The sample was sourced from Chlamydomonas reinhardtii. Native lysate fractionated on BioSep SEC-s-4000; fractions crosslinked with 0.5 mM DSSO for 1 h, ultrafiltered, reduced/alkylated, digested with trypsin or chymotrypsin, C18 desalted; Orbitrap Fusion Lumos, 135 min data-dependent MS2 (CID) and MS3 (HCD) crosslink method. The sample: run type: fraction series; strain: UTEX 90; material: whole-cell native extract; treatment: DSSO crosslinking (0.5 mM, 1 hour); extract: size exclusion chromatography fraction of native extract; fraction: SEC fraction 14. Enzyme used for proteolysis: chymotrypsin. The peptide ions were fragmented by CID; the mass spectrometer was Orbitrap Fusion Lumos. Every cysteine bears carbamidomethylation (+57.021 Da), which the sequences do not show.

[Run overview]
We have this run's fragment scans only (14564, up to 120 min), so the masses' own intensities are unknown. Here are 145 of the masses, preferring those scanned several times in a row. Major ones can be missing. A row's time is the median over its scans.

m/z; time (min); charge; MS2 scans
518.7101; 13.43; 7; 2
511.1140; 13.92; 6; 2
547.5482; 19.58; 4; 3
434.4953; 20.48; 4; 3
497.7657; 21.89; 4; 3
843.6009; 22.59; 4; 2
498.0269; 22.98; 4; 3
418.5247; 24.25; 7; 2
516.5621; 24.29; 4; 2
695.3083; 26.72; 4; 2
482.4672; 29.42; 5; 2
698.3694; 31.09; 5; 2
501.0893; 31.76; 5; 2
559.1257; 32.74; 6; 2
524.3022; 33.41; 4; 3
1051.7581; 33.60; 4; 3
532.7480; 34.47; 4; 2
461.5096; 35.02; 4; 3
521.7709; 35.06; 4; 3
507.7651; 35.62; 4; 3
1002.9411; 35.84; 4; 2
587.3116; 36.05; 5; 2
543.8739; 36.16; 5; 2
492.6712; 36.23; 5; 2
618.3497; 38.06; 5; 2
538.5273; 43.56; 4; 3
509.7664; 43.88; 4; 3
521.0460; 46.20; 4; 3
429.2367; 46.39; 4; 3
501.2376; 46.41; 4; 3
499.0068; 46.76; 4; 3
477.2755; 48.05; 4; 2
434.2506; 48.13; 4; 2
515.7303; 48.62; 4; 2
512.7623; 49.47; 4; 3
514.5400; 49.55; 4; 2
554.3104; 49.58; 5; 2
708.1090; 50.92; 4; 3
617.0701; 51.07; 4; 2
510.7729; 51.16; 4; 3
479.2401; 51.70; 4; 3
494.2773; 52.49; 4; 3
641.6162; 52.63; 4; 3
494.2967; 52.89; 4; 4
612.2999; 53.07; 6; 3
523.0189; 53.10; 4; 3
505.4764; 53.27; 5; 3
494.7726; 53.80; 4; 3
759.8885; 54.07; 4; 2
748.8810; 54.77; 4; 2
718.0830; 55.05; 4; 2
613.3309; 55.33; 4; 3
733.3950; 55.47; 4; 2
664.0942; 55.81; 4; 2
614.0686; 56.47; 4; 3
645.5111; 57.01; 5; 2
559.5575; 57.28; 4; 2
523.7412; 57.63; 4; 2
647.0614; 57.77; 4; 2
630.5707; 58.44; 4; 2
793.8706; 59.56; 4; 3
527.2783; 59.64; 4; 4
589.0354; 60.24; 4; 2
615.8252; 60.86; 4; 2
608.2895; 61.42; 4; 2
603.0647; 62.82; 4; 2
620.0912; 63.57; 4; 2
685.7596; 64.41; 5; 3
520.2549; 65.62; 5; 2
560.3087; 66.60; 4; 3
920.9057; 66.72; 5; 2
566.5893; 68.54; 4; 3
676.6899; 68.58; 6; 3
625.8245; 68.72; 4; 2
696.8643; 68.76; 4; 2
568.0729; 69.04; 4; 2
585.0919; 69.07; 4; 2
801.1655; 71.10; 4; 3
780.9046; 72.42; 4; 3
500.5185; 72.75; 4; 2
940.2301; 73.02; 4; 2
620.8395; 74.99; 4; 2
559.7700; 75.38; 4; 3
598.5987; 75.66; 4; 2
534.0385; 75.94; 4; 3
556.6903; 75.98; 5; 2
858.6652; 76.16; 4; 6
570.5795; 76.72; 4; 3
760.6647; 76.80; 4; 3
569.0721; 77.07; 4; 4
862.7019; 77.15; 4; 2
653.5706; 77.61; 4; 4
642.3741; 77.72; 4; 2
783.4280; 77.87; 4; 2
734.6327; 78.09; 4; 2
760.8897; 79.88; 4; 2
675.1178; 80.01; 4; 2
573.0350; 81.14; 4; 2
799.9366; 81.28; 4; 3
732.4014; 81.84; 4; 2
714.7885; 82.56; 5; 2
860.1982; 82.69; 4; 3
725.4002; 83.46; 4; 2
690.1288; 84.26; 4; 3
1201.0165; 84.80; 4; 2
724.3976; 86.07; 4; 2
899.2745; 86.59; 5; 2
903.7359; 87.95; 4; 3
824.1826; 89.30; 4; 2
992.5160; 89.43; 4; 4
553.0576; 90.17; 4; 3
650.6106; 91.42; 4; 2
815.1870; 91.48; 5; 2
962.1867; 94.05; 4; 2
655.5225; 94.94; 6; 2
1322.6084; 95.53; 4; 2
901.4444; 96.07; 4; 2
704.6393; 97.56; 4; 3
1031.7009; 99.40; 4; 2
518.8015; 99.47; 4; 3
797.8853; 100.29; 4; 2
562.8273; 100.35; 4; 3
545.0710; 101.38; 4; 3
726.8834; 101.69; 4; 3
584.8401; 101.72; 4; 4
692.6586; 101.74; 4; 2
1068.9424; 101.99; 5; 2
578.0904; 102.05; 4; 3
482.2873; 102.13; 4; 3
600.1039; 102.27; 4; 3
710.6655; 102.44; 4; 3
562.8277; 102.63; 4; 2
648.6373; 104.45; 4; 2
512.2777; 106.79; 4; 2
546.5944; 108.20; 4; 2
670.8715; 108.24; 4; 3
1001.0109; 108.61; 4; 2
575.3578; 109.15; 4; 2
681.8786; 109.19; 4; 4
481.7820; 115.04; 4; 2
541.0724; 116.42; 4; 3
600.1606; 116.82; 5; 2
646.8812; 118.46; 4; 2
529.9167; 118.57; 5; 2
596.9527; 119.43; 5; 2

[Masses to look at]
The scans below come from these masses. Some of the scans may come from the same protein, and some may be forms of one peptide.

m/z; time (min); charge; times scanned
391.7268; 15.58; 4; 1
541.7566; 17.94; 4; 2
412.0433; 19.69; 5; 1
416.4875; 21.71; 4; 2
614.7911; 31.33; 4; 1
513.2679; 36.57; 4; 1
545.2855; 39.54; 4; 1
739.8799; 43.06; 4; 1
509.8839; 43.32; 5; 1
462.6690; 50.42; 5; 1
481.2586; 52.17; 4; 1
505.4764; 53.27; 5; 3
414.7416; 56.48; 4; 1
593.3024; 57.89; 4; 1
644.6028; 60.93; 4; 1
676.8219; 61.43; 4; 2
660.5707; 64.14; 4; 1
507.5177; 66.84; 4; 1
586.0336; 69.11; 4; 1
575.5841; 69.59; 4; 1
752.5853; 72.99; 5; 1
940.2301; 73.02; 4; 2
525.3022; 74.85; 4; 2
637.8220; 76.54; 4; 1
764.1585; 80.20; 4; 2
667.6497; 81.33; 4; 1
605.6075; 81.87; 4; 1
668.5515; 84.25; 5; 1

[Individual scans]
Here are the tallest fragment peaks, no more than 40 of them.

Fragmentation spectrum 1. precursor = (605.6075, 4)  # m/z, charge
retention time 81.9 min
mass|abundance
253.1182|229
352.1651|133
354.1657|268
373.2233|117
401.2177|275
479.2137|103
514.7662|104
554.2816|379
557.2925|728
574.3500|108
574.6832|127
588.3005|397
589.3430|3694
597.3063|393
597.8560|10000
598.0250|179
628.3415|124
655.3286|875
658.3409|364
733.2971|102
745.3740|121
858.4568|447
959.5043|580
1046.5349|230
First choice: VGPTRELIQKSATIILADGPARL (prob. 60%) / something unlisted (prob. 40%)
Fragment matches: 628.3415 y(6), 574.3500 b(16)+++, 598.0250 b(17)+++, 574.6832 b(16)+++ M+1

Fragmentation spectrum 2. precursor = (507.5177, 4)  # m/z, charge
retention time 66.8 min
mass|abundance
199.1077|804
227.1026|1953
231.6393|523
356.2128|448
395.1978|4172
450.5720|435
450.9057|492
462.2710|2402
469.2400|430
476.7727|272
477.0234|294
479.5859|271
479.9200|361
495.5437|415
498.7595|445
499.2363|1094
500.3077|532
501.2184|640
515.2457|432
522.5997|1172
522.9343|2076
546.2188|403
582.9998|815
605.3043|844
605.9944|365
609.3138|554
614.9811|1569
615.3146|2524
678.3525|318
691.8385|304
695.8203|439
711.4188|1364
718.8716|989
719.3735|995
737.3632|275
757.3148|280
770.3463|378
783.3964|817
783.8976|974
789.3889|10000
First choice: AIAGLHDPRVGYWEPAKF (prob. 90%)
Fragment matches: 462.2710 y(4), 231.6393 y(4)++, 450.5720 y(11)+++, 614.9811 y(16)+++, 678.3525 b(7), 718.8716 b(13)++, 479.5859 b(13)+++, 783.3964 b(14)++, 522.5997 b(14)+++, 450.9057 y(11)+++ M+1, 479.9200 b(13)+++ M+1, 522.9343 b(14)+++ M+1, 615.3146 y(16)+++ M+1, 719.3735 b(13)++ M+1, 783.8976 b(14)++ M+1

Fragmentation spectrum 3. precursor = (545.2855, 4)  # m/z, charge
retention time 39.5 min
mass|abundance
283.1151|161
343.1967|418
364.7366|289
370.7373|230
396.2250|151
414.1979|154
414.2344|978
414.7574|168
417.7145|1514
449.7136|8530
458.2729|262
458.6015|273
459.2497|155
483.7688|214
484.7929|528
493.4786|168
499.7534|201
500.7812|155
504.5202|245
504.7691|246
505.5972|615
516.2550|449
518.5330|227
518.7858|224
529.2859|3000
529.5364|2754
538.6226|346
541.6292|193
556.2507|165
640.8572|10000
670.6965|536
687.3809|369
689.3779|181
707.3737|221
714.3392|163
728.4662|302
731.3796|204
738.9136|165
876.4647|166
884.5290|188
First choice: RAAVERQLIQDARDARM(ox)Y (prob. 60%) / something unlisted (prob. 40%)
Fragment matches: 556.2507 y(4), 414.1979 y(6)++, 449.7136 y(7)++, 640.8572 b(11)++, 541.6292 b(14)+++, 417.7145 y(7)-CH4SO++, 529.2859 prec-CH4SO++++, 529.5364 prec-CH4SO++++ M+1

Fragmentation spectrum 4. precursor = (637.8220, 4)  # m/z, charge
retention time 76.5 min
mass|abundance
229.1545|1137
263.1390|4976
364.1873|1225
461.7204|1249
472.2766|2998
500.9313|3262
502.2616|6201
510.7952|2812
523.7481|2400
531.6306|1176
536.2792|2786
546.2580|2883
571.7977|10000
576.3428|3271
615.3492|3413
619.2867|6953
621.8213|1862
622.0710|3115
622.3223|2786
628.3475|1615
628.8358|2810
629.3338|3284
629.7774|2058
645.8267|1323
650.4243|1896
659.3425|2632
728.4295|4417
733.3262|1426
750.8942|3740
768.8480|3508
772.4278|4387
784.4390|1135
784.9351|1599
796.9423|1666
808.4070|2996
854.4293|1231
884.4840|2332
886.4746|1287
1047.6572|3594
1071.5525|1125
First choice: RDDIVTAIKALEEGDCNLGRRM(ox) (prob. 60%) / something unlisted (prob. 40%)
Fragment matches: 461.7204 y(7)++, 733.3262 y(12)++, 768.8480 y(13)++, 884.4840 b(8), 621.8213 prec-CH4SO++++, 622.0710 prec-CH4SO++++ M+1, 622.3223 prec-CH4SO++++ M+2

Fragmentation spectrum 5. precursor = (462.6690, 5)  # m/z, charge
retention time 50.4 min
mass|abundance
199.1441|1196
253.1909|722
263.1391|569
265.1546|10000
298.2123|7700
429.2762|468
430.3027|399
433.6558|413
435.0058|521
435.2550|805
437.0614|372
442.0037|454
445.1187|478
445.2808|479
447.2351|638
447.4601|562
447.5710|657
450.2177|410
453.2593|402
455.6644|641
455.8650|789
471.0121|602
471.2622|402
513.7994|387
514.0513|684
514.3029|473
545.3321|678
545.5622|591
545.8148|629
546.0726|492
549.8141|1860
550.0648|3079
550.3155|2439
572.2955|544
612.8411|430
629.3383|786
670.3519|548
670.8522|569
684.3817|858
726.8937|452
First choice: (ac)-SKSKPQLREQDLKALDVAKL (prob. 85%) / something unlisted (prob. 15%)
Fragment matches: 430.3027 y(4), 545.3321 y(5), 429.2762 y(8)++, 612.8411 b(10)++, 670.3519 b(11)++, 447.2351 b(11)+++, 726.8937 b(12)++, 447.5710 b(11)+++ M+1, 670.8522 b(11)++ M+1

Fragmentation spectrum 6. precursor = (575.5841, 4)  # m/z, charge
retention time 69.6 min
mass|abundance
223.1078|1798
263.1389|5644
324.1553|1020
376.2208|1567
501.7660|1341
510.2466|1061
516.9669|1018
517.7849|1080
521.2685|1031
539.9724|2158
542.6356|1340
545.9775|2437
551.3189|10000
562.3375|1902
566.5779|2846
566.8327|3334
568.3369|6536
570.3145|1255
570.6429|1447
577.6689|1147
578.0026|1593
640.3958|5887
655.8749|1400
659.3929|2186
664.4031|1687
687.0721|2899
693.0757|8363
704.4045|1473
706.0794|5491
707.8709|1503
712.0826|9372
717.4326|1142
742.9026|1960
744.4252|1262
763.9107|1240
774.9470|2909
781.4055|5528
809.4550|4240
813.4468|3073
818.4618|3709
First choice: VASLVADRRVIVPGDSLKVTGF (prob. 90%)
Fragment matches: 223.1078 y(2), 324.1553 y(3), 551.3189 y(5), 664.4031 y(6), 376.2208 y(7)++, 744.4252 y(14)++, 640.3958 b(12)++, 717.4326 b(14)++, 774.9470 b(15)++, 516.9669 b(15)+++, 818.4618 b(16)++, 545.9775 b(16)+++, 659.3929 b(19)+++, 693.0757 b(20)+++, 712.0826 b(21)+++, 501.7660 y(10)-H2O++, 809.4550 b(16)-H2O++

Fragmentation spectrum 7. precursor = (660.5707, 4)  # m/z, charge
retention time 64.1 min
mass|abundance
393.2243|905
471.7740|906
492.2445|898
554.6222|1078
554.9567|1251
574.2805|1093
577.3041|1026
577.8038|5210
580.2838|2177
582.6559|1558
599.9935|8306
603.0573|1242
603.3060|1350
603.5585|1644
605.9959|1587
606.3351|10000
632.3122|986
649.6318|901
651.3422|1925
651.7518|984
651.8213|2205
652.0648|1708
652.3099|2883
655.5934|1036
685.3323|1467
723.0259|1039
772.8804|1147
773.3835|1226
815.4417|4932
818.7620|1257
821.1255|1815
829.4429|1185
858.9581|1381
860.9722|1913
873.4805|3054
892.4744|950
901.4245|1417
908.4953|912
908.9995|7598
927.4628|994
First choice: DDNKISIDGHTDISFTEDVAKRY (prob. 60%) / something unlisted (prob. 40%)
Fragment matches: 772.8804 y(13)++, 580.2838 y(15)+++, 685.3323 y(18)+++, 723.0259 y(19)+++, 603.0573 y(21)++++, 901.4245 b(8), 603.3060 y(21)++++ M+1, 603.5585 y(21)++++ M+2, 773.3835 y(13)++ M+1

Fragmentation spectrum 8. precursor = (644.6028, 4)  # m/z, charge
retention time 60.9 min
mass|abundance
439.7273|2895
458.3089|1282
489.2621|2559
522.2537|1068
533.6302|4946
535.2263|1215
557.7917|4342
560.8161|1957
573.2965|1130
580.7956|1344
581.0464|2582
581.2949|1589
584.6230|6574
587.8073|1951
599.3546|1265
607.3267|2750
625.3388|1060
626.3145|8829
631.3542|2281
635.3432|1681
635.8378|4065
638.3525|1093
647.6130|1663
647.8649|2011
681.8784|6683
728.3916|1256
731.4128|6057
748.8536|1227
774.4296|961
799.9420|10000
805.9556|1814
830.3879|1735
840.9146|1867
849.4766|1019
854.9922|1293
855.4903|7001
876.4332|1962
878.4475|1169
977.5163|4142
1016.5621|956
First choice: IHRDENLVHVLETQRAAGRTLF (prob. 90%)
Fragment matches: 560.8161 y(10)++, 625.3388 y(11)++, 681.8784 y(12)++, 731.4128 y(13)++, 799.9420 y(14)++, 533.6302 y(14)+++, 849.4766 y(15)++, 878.4475 b(7), 439.7273 b(7)++, 977.5163 b(8), 489.2621 b(8)++, 557.7917 b(9)++, 607.3267 b(10)++, 728.3916 b(12)++

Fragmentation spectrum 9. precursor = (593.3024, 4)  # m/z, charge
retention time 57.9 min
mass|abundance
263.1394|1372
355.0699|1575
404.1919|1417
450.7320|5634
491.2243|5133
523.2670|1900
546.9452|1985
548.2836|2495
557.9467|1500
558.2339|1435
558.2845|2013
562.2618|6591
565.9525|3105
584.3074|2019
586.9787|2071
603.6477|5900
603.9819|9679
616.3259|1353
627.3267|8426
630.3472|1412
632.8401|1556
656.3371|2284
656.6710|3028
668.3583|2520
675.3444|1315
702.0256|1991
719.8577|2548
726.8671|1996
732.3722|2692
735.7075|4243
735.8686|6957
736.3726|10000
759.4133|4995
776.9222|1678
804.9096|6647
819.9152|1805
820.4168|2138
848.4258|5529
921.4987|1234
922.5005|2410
First choice: GNNYASKHEVVASLPAGLASHTF (prob. 90%)
Fragment matches: 404.1919 y(3), 491.2243 y(4), 562.2618 y(5), 675.3444 y(6), 732.3722 y(7), 450.7320 y(9)++, 735.8686 b(14)++, 523.2670 b(15)+++, 819.9152 b(16)++, 546.9452 b(16)+++, 848.4258 b(17)++, 565.9525 b(17)+++, 603.6477 b(18)+++, 627.3267 b(19)+++, 656.3371 b(20)+++, 702.0256 b(21)+++, 735.7075 b(22)+++, 726.8671 b(14)-H2O++, 603.9819 b(18)+++ M+1, 656.6710 b(20)+++ M+1, 736.3726 b(14)++ M+1, 820.4168 b(16)++ M+1

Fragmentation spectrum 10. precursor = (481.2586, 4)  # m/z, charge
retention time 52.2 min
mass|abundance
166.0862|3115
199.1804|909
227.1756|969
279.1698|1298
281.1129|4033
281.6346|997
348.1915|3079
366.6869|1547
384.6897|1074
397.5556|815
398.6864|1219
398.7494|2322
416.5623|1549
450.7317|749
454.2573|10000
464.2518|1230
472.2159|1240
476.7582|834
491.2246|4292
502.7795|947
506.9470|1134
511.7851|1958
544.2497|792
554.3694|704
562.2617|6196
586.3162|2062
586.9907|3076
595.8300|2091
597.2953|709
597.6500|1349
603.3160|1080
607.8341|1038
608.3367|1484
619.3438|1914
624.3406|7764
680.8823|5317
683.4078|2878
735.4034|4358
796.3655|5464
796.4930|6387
Against scan 9, this peptide measures about 448.18 Da lighter. Shared peaks include that scan's y(4), y(5) and y(9)++. Moved by the same mass, divided by the ion's charge: that scan's b(14)++ to 511.7851 (b(10)++ here), b(16)++ to 595.8300 (b(12)++ here), b(16)+++ to 397.5556 (b(12)+++ here), b(17)++ to 624.3406 (b(13)++ here), b(17)+++ to 416.5623 (b(13)+++ here).
First choice: ASKHEVVASLPAGLASHTF (prob. 90%)
Fragment matches: 166.0862 y(1), 491.2246 y(4), 562.2617 y(5), 281.6346 y(5)++, 366.6869 y(7)++, 450.7317 y(9)++, 511.7851 b(10)++, 595.8300 b(12)++, 397.5556 b(12)+++, 624.3406 b(13)++, 416.5623 b(13)+++, 680.8823 b(14)++, 454.2573 b(14)+++, 506.9470 b(16)+++, 544.2497 y(5)-H2O, 502.7795 b(10)-H2O++, 476.7582 prec-H2O++++

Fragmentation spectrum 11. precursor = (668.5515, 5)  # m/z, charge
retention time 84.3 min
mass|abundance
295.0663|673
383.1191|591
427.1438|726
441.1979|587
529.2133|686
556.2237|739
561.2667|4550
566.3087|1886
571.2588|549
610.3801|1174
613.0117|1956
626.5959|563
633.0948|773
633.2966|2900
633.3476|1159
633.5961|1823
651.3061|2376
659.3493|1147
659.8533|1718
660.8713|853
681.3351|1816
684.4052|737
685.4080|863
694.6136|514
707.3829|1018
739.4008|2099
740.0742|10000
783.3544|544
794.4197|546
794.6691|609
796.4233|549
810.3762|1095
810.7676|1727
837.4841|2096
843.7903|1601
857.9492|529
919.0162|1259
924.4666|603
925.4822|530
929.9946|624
First choice: NQHVIIETNRATERLFPVVPDVEDPRFF (prob. 60%) / something unlisted (prob. 40%)
Fragment matches: 566.3087 y(4), 681.3351 y(5), 810.3762 y(6), 561.2667 y(9)++, 740.0742 b(19)+++, 810.7676 b(21)+++, 843.7903 b(22)+++, 441.1979 internal PDVE, 556.2237 internal PDVED

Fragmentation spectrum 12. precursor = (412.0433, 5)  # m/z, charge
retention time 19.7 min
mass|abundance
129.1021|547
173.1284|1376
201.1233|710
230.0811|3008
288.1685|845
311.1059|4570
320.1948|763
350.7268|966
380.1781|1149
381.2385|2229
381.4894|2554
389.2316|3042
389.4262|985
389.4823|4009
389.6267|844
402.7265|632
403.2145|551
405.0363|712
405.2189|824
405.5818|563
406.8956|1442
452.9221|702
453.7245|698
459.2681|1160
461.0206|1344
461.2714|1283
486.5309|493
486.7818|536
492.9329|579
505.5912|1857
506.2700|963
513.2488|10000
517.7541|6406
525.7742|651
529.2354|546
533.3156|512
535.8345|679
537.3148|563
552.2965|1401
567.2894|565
First choice: SKGNLKELQTKEIKNGRL (prob. 60%) / something unlisted (prob. 40%)
Fragment matches: 459.2681 y(4), 350.7268 y(6)++, 452.9221 b(12)+++, 533.3156 b(14)+++

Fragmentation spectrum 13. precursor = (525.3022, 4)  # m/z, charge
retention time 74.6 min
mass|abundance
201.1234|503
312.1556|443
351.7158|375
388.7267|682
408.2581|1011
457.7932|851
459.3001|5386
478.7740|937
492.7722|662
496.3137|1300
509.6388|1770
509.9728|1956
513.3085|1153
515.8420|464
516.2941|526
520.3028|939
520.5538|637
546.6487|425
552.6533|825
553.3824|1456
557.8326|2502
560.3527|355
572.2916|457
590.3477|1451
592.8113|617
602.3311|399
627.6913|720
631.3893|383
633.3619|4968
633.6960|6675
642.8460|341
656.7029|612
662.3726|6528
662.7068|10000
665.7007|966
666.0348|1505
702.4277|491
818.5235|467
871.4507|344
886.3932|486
First choice: ISELEGKNLAEVIAAGRSKL (prob. 99%)
Fragment matches: 560.3527 y(5), 631.3893 y(6), 702.4277 y(7), 351.7158 y(7)++, 408.2581 y(8)++, 457.7932 y(9)++, 557.8326 y(11)++, 509.6388 y(15)+++, 552.6533 y(16)+++, 590.3477 y(17)+++, 633.3619 y(18)+++, 662.3726 y(19)+++, 201.1234 b(2), 572.2916 b(5), 871.4507 b(8), 492.7722 b(9)++, 592.8113 b(11)++, 513.3085 y(10)-H2O++, 312.1556 b(3)-H2O, 509.9728 y(15)+++ M+1, 633.6960 y(18)+++ M+1, 662.7068 y(19)+++ M+1

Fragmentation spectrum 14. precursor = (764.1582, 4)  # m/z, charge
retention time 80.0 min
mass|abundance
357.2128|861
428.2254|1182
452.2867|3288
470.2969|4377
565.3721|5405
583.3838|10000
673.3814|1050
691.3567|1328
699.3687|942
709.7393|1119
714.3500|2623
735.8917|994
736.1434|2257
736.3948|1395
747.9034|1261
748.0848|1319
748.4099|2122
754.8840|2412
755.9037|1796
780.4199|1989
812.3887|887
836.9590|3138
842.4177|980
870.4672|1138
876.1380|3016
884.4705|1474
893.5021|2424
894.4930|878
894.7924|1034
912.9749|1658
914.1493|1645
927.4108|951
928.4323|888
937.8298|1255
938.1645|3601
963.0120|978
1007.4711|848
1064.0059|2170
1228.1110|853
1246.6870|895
First choice: GGKANPTADDVNKILSSVGVEAEAEKVNKL (prob. 90%)
Fragment matches: 780.4199 y(15)++, 836.9590 y(16)++, 893.5021 y(17)++, 709.7393 y(20)+++, 748.0848 y(21)+++, 876.1380 y(25)+++, 914.1493 y(26)+++, 937.8298 y(27)+++, 428.2254 b(5), 812.3887 b(9), 927.4108 b(10), 691.3567 b(14)++, 747.9034 b(15)++, 884.4705 b(18)++, 912.9749 b(19)++, 357.2128 y(3)-NH3, 748.4099 b(15)++ M+1, 938.1645 y(27)+++ M+1

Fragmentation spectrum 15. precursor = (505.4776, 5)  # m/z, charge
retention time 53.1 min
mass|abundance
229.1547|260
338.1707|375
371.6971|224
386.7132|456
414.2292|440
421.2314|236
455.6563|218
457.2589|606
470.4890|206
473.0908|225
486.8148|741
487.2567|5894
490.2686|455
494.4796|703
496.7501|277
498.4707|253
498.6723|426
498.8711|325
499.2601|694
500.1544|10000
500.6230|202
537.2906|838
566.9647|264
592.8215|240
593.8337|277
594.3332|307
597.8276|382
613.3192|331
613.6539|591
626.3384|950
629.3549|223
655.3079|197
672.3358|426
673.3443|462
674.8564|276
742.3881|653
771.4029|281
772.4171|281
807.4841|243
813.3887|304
First choice: QNKIDLITEPNAISQHDAIKKF (prob. 60%) / something unlisted (prob. 40%)
Fragment matches: 537.2906 y(9)++, 593.8337 y(10)++, 629.3549 y(11)++, 490.2686 y(13)+++, 566.9647 y(15)+++, 421.2314 y(7)-NH3++, 594.3332 y(10)++ M+1

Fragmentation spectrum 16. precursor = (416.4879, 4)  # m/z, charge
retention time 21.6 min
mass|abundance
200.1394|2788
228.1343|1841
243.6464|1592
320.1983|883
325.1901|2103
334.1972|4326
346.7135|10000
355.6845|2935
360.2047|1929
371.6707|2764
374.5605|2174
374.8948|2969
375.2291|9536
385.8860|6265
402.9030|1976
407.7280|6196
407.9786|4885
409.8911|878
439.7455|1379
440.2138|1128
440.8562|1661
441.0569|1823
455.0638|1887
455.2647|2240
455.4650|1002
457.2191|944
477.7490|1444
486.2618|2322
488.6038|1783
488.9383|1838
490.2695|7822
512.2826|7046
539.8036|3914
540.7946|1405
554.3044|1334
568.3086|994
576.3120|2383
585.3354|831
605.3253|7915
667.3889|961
First choice: KAAADKVTGETRRIF (prob. 99%)
Fragment matches: 346.7135 y(5)++, 439.7455 y(7)++, 490.2695 y(8)++, 539.8036 y(9)++, 360.2047 y(9)+++, 402.9030 y(10)+++, 488.6038 y(13)+++, 512.2826 y(14)+++, 200.1394 b(2), 585.3354 b(6), 486.2618 b(10)++, 325.1901 b(4)-NH3, 440.2138 b(5)-NH3, 568.3086 b(6)-NH3, 477.7490 b(10)-NH3++, 488.9383 y(13)+++ M+1

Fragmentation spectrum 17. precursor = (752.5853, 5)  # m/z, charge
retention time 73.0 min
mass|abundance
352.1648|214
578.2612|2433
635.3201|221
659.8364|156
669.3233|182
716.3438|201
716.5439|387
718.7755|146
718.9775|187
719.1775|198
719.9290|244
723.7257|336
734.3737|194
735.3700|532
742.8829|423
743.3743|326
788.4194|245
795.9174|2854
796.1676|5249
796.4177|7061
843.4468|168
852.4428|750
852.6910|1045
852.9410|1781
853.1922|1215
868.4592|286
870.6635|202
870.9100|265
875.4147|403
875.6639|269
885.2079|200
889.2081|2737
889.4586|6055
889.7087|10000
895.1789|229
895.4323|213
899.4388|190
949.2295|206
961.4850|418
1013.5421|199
First choice: YVERSEIVVGSKEVPPKEGEPTGDDAIKGIPEFW with an M+1 precursor (prob. 60%) / something unlisted (prob. 40%)
Fragment matches: 352.1648 y(2), 578.2612 y(4), 635.3201 b(5), 788.4194 b(14)++, 961.4850 b(27)+++, 716.3438 y(13)-NH3++

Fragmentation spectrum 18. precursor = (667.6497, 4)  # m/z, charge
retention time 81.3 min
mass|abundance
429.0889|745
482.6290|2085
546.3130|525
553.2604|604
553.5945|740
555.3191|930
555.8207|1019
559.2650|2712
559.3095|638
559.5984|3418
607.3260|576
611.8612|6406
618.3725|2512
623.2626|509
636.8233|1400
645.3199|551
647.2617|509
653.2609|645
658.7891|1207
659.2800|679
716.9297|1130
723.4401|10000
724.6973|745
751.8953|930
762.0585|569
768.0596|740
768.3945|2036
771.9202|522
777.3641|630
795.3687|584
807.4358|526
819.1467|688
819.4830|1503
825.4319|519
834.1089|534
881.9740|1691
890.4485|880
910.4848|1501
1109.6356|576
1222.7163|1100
First choice: VLDVPRLSASALPLPPPEQLKVSKL (prob. 60%) / something unlisted (prob. 40%)
Fragment matches: 618.3725 y(11)++, 723.4401 y(13)++, 482.6290 y(13)+++, 819.1467 y(23)+++, 1109.6356 b(11), 555.3191 b(11)++, 1222.7163 b(12), 611.8612 b(12)++, 716.9297 b(14)++, 546.3130 b(11)-H2O++, 555.8207 b(11)++ M+1, 819.4830 y(23)+++ M+1

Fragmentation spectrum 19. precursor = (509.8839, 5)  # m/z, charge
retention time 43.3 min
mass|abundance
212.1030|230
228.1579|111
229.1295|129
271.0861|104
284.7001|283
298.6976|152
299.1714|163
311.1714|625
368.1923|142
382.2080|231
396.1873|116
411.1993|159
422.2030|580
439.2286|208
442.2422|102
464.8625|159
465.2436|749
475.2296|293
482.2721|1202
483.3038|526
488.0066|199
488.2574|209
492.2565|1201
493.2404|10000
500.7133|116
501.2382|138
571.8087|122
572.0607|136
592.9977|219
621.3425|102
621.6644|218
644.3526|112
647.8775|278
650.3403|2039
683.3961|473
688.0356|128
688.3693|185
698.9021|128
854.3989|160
First choice: VRQVISGVDLM(ox)RHPKYNKGLAF with an M+1 precursor (prob. 35%) / something unlisted (prob. 65%)
Fragment matches: 650.3403 y(17)+++, 688.0356 y(18)+++, 483.3038 b(4), 298.6976 b(5)++, 688.3693 y(18)+++ M+1

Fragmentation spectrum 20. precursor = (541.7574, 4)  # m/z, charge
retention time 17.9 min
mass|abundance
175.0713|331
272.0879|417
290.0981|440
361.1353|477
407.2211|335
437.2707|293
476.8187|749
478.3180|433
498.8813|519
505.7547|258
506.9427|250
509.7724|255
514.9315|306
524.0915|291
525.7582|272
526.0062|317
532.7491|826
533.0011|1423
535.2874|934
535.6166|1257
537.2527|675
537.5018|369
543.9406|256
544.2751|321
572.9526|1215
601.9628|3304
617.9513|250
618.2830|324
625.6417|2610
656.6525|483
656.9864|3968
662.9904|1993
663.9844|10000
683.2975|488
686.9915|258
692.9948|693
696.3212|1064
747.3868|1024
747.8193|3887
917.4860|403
First choice: SSDASSSGRDSGSVAPQRHIY (prob. 90%)
Fragment matches: 407.2211 y(6)++, 514.9315 y(14)+++, 543.9406 y(15)+++, 572.9526 y(16)+++, 601.9628 y(17)+++, 625.6417 y(18)+++, 663.9844 y(19)+++, 692.9948 y(20)+++, 175.0713 b(2), 290.0981 b(3), 361.1353 b(4), 272.0879 b(3)-H2O, 537.2527 prec-H2O++++, 537.5018 prec-NH3++++, 544.2751 y(15)+++ M+1

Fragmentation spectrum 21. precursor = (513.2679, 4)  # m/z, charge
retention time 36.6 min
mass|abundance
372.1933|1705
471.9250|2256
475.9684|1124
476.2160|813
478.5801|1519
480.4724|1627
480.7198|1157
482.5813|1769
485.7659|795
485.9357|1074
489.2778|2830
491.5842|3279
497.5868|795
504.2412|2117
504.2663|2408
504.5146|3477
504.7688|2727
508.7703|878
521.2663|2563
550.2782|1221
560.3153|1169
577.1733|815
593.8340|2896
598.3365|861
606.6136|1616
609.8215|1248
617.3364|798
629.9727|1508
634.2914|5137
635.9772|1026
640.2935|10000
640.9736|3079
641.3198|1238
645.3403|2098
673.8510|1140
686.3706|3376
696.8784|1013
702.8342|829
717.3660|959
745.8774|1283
First choice: FKEKDVGSVDIAGSGASRNL (prob. 90%)
Fragment matches: 489.2778 y(4), 560.3153 y(5), 617.3364 y(6), 609.8215 b(11)++, 645.3403 b(12)++, 673.8510 b(13)++, 717.3660 b(14)++, 478.5801 b(14)+++, 745.8774 b(15)++, 497.5868 b(15)+++, 521.2663 b(16)+++, 550.2782 b(17)+++, 372.1933 y(8)-H2O++, 508.7703 prec-H2O++++

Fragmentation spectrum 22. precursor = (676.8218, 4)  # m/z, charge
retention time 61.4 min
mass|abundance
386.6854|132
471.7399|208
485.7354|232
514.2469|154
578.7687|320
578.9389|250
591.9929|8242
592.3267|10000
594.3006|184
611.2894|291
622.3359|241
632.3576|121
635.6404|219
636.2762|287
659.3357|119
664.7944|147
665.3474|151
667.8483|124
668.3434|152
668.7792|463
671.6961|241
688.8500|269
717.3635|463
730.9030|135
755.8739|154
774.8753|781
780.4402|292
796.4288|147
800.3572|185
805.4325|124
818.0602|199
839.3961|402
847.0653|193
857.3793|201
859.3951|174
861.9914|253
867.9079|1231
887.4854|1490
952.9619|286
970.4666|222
First choice: VM(ox)THDSIGLGEDGPTHQPIEHLASF (prob. 90%)
Fragment matches: 688.8500 y(12)++, 717.3635 y(13)++, 774.8753 y(14)++, 839.3961 y(15)++, 867.9079 y(16)++, 578.9389 y(16)+++, 952.9619 y(18)++, 635.6404 y(18)+++, 800.3572 b(7), 857.3793 b(8), 970.4666 b(9), 485.7354 b(9)++, 514.2469 b(10)++, 578.7687 b(11)++, 636.2762 b(12)++, 664.7944 b(13)++, 818.0602 b(23)+++, 847.0653 b(24)+++, 859.3951 y(16)-NH3++

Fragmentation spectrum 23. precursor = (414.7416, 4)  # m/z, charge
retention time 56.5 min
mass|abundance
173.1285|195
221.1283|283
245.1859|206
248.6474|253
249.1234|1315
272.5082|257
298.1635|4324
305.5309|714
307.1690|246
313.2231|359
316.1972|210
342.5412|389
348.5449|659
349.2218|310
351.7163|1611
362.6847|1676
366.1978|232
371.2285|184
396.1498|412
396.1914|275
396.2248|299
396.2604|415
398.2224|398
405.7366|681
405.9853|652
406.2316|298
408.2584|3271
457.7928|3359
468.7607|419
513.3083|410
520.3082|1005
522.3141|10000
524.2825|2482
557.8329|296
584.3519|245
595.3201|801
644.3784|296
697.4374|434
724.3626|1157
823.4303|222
Against scan 13, this peptide measures about 442.24 Da lighter. Shared peaks include that scan's y(7)++, y(8)++, y(9)++ and y(11)++.
First choice: EGKNLAEVIAAGRSKL (prob. 90%)
Fragment matches: 316.1972 y(6)++, 351.7163 y(7)++, 408.2584 y(8)++, 272.5082 y(8)+++, 457.7928 y(9)++, 305.5309 y(9)+++, 522.3141 y(10)++, 348.5449 y(10)+++, 557.8329 y(11)++, 307.1690 b(6)++, 513.3083 y(10)-H2O++, 524.2825 b(5)-H2O, 595.3201 b(6)-H2O, 298.1635 b(6)-H2O++, 724.3626 b(7)-H2O, 362.6847 b(7)-H2O++, 823.4303 b(8)-H2O, 468.7607 b(9)-H2O++

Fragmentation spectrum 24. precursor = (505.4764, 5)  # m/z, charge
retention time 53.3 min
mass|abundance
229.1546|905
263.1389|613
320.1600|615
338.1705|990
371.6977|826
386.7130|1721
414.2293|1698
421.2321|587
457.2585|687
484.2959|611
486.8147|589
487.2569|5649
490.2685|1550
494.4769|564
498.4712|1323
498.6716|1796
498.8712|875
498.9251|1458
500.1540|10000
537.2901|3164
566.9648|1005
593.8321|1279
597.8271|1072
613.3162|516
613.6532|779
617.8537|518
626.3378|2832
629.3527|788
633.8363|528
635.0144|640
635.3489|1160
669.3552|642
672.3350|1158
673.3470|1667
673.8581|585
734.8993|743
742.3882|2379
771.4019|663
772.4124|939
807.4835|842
First choice: QNKIDLITEPNAISQHDAIKKF (prob. 90%)
Fragment matches: 537.2901 y(9)++, 593.8321 y(10)++, 629.3527 y(11)++, 734.8993 y(13)++, 490.2685 y(13)+++, 566.9648 y(15)+++, 633.8363 b(11)++, 669.3552 b(12)++, 421.2321 y(7)-NH3++

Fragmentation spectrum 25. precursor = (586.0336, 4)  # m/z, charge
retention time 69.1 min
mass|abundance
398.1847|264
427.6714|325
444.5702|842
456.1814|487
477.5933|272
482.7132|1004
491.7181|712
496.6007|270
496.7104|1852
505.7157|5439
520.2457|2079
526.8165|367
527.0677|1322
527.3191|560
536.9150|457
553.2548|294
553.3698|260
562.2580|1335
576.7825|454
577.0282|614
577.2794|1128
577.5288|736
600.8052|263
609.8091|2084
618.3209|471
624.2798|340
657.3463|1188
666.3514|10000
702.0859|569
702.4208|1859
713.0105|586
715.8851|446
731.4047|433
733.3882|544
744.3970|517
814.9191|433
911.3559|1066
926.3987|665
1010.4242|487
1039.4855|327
First choice: HM(ox)LPEDDGVLERAEGTKIEW (prob. 90%)
Fragment matches: 733.3882 y(6), 609.8091 y(10)++, 666.3514 y(11)++, 444.5702 y(11)+++, 715.8851 y(12)++, 477.5933 y(12)+++, 744.3970 y(13)++, 496.6007 y(13)+++, 398.1847 b(3), 624.2798 b(5), 427.6714 b(7)++, 911.3559 b(8), 456.1814 b(8)++, 1010.4242 b(9), 505.7157 b(9)++, 562.2580 b(10)++, 536.9150 b(14)+++, 713.0105 b(19)+++, 600.8052 y(10)-H2O++, 657.3463 y(11)-H2O++, 496.7104 b(9)-H2O++, 553.2548 b(10)-H2O++

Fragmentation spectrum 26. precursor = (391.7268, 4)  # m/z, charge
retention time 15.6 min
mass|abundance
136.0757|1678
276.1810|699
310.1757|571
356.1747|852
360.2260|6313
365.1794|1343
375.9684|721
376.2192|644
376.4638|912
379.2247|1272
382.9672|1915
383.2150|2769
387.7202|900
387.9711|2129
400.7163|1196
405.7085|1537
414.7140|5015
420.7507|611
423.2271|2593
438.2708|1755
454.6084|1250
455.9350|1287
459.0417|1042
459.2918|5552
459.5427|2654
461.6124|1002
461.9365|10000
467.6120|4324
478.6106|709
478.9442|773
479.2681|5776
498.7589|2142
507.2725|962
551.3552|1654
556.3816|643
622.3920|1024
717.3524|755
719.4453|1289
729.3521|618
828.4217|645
First choice: KERTGSSVPAIKKY (prob. 99%)
Fragment matches: 310.1757 y(2), 438.2708 y(3), 551.3552 y(4), 276.1810 y(4)++, 622.3920 y(5), 719.4453 y(6), 360.2260 y(6)++, 479.2681 y(13)+++, 423.2271 b(8)++, 507.2725 b(10)++, 461.6124 b(13)+++, 729.3521 b(7)-NH3, 365.1794 b(7)-NH3++, 828.4217 b(8)-NH3, 414.7140 b(8)-NH3++, 498.7589 b(10)-NH3++, 136.0757 imm Y

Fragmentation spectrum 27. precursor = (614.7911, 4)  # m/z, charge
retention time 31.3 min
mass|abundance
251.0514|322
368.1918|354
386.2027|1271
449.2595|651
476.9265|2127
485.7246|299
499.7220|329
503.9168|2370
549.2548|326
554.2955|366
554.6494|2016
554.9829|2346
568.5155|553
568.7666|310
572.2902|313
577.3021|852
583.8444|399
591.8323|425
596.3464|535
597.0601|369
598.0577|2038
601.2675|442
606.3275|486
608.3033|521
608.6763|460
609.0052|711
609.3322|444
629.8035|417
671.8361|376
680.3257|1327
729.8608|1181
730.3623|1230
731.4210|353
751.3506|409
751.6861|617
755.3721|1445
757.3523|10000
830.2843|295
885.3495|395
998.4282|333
First choice: SVGGEHSCAIVTDSAGKAHVKCW (prob. 90%)
Fragment matches: 572.2902 y(10)++, 629.8035 y(11)++, 680.3257 y(12)++, 729.8608 y(13)++, 757.3523 y(21)+++, 885.3495 b(9), 998.4282 b(10), 499.7220 b(10)++, 549.2548 b(11)++, 751.3506 b(22)+++, 730.3623 y(13)++ M+1, 751.6861 b(22)+++ M+1

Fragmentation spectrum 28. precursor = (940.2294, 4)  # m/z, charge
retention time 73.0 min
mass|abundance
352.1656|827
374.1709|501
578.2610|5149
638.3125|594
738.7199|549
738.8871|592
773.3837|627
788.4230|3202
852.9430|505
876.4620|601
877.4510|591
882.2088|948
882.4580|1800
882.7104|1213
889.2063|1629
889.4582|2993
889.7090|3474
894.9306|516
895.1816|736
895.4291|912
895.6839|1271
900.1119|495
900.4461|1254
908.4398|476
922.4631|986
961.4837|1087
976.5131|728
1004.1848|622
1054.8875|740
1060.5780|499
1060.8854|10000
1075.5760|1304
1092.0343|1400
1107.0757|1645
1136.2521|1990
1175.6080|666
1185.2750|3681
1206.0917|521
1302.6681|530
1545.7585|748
First choice: YVERSEIVVGSKEVPPKEGEPTGDDAIKGIPEFW (prob. 90%)
Fragment matches: 352.1656 y(2), 578.2610 y(4), 876.4620 y(7), 1060.5780 y(9), 1175.6080 y(10), 1545.7585 y(14), 773.3837 y(14)++, 1092.0343 y(20)++, 1206.0917 y(22)++, 976.5131 b(8), 1075.5760 b(9), 738.8871 b(13)++, 788.4230 b(14)++, 1107.0757 b(20)++, 900.1119 b(25)+++, 961.4837 b(27)+++, 1004.1848 b(28)+++, 1060.8854 b(30)+++, 1136.2521 b(32)+++, 1185.2750 b(33)+++, 374.1709 b(3)-H2O, 638.3125 internal PPKEGE, 900.4461 b(25)+++ M+1

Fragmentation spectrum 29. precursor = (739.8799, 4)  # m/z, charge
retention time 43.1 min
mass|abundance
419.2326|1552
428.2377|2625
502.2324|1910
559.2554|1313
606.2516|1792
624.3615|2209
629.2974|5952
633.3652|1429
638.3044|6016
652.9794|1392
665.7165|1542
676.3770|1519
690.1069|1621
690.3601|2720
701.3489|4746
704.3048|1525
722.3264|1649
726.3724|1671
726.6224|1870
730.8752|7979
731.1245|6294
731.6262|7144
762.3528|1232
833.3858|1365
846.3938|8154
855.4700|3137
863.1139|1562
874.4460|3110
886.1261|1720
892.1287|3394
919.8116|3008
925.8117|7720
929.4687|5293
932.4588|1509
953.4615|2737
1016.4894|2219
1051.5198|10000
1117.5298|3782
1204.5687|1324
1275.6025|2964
First choice: VATEQRVAPVTLPSGRTLHPSQCTSTY (prob. 90%)
Fragment matches: 846.3938 y(15)++, 953.4615 y(17)++, 1051.5198 y(19)++, 701.3489 y(19)+++, 929.4687 y(25)+++, 855.4700 b(8), 428.2377 b(8)++, 633.3652 b(12)++, 863.1139 b(24)+++, 892.1287 b(25)+++, 925.8117 b(26)+++, 419.2326 b(8)-H2O++, 624.3615 b(12)-H2O++

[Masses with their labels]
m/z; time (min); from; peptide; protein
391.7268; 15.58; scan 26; KERTGSSVPAIKKY; Uncharacterized protein (A8HRZ0)
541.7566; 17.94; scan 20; SSDASSSGRDSGSVAPQRHIY; 5'-nucleotidase (A0A2K3DBK2)
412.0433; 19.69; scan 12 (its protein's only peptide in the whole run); SKGNLKELQTKEIKNGRL (uncertain); LhcI-3, if the peptide is right (rests on one peptide)
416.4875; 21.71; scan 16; KAAADKVTGETRRIF; CRD1
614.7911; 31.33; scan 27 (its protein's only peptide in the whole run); SVGGEHSCAIVTDSAGKAHVKCW; Regulator of chromosome condensation (A0A2K3DH76) (rests on one peptide)
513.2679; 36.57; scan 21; FKEKDVGSVDIAGSGASRNL; CRD1
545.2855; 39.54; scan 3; RAAVERQLIQDARDARM(ox)Y (uncertain); Alpha-2-macroglobulin domain-containing protein (A0A2K3CVV5), if the peptide is right
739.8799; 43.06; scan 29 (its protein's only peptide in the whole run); VATEQRVAPVTLPSGRTLHPSQCTSTY; Uncharacterized protein (A8HYN3) (rests on one peptide)
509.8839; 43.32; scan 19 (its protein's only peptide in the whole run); VRQVISGVDLM(ox)RHPKYNKGLAF with an M+1 precursor (only a guess); Uncharacterized protein (A8HYN3), if the peptide is right (rests on one peptide)
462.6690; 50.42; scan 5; (ac)-SKSKPQLREQDLKALDVAKL; Elongation factor Tu, chloroplastic (A8I232)
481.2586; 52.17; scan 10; ASKHEVVASLPAGLASHTF; Alpha-2-macroglobulin domain-containing protein (A0A2K3CVV5)
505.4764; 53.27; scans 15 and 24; QNKIDLITEPNAISQHDAIKKF; Elongation factor Tu, chloroplastic (A8I232)
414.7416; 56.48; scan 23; EGKNLAEVIAAGRSKL; Uncharacterized protein (A8J0R4)
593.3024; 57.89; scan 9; GNNYASKHEVVASLPAGLASHTF; Alpha-2-macroglobulin domain-containing protein (A0A2K3CVV5)
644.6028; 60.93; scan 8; IHRDENLVHVLETQRAAGRTLF; 5'-nucleotidase (A0A2K3DBK2)
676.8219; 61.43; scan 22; VM(ox)THDSIGLGEDGPTHQPIEHLASF; transketolase (A8IAN1)
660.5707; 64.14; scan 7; DDNKISIDGHTDISFTEDVAKRY (uncertain); transketolase (A8IAN1), if the peptide is right
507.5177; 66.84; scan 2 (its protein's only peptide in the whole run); AIAGLHDPRVGYWEPAKF; Prolyl endopeptidase (A0A2K3CNQ9) (rests on one peptide)
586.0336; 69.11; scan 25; HM(ox)LPEDDGVLERAEGTKIEW; Uncharacterized protein (A8J513)
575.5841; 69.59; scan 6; VASLVADRRVIVPGDSLKVTGF; Alpha-2-macroglobulin domain-containing protein (A0A2K3CVV5)
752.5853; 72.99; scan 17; YVERSEIVVGSKEVPPKEGEPTGDDAIKGIPEFW with an M+1 precursor (uncertain); Uncharacterized protein (A8J513), if the peptide is right
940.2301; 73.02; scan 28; YVERSEIVVGSKEVPPKEGEPTGDDAIKGIPEFW; Uncharacterized protein (A8J513)
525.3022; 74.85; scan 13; ISELEGKNLAEVIAAGRSKL; Uncharacterized protein (A8J0R4)
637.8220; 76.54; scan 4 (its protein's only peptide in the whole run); RDDIVTAIKALEEGDCNLGRRM(ox) (uncertain); USP domain-containing protein (A0A2K3D2Q9), if the peptide is right (rests on one peptide)
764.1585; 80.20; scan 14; GGKANPTADDVNKILSSVGVEAEAEKVNKL; Uncharacterized protein (A8J0R4)
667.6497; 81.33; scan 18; VLDVPRLSASALPLPPPEQLKVSKL (uncertain); Alpha-2-macroglobulin domain-containing protein (A0A2K3CVV5), if the peptide is right
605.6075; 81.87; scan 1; VGPTRELIQKSATIILADGPARL (uncertain); Alpha-2-macroglobulin domain-containing protein (A0A2K3CVV5), if the peptide is right
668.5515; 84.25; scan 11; NQHVIIETNRATERLFPVVPDVEDPRFF (uncertain); CRD1, if the peptide is right

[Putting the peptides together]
- Scans 5 and 24: 2 peptides of Elongation factor Tu, chloroplastic (CHLRE_02g098450v5, A8I232). These scans cover residues 2-21 and 180-201 of its 462 residues. Scan 15 may belong here too.
- Scans 6, 9 and 10: 3 peptides of Alpha-2-macroglobulin domain-containing protein (CHLRE_16g677205v5, A0A2K3CVV5). These scans cover residues 677-698 and 1172-1194 of its 2326 residues. Scans 1, 3 and 18 may belong here too.
- Scans 8 and 20: 2 peptides of 5'-nucleotidase (CHLRE_10g456900v5, A0A2K3DBK2). These scans cover residues 94-114 and 351-372 of its 724 residues.
- Scans 13, 14 and 23: 3 peptides of Uncharacterized protein (CHLRE_02g143050v5, A8J0R4). These scans cover residues 13-62 of its 109 residues.
- Scans 16 and 21: 2 peptides of Magnesium-protoporphyrin IX monomethyl ester [oxidative] cyclase 1, chloroplastic (CRD1, Q9LD46). These scans cover residues 116-130 and 386-405 of its 407 residues. Scan 11 may belong here too.
- Scans 25 and 28: 2 peptides of Uncharacterized protein (CHLRE_09g416350v5, A8J513). These scans cover residues 74-107 and 171-190 of its 334 residues. Scan 17 may belong here too.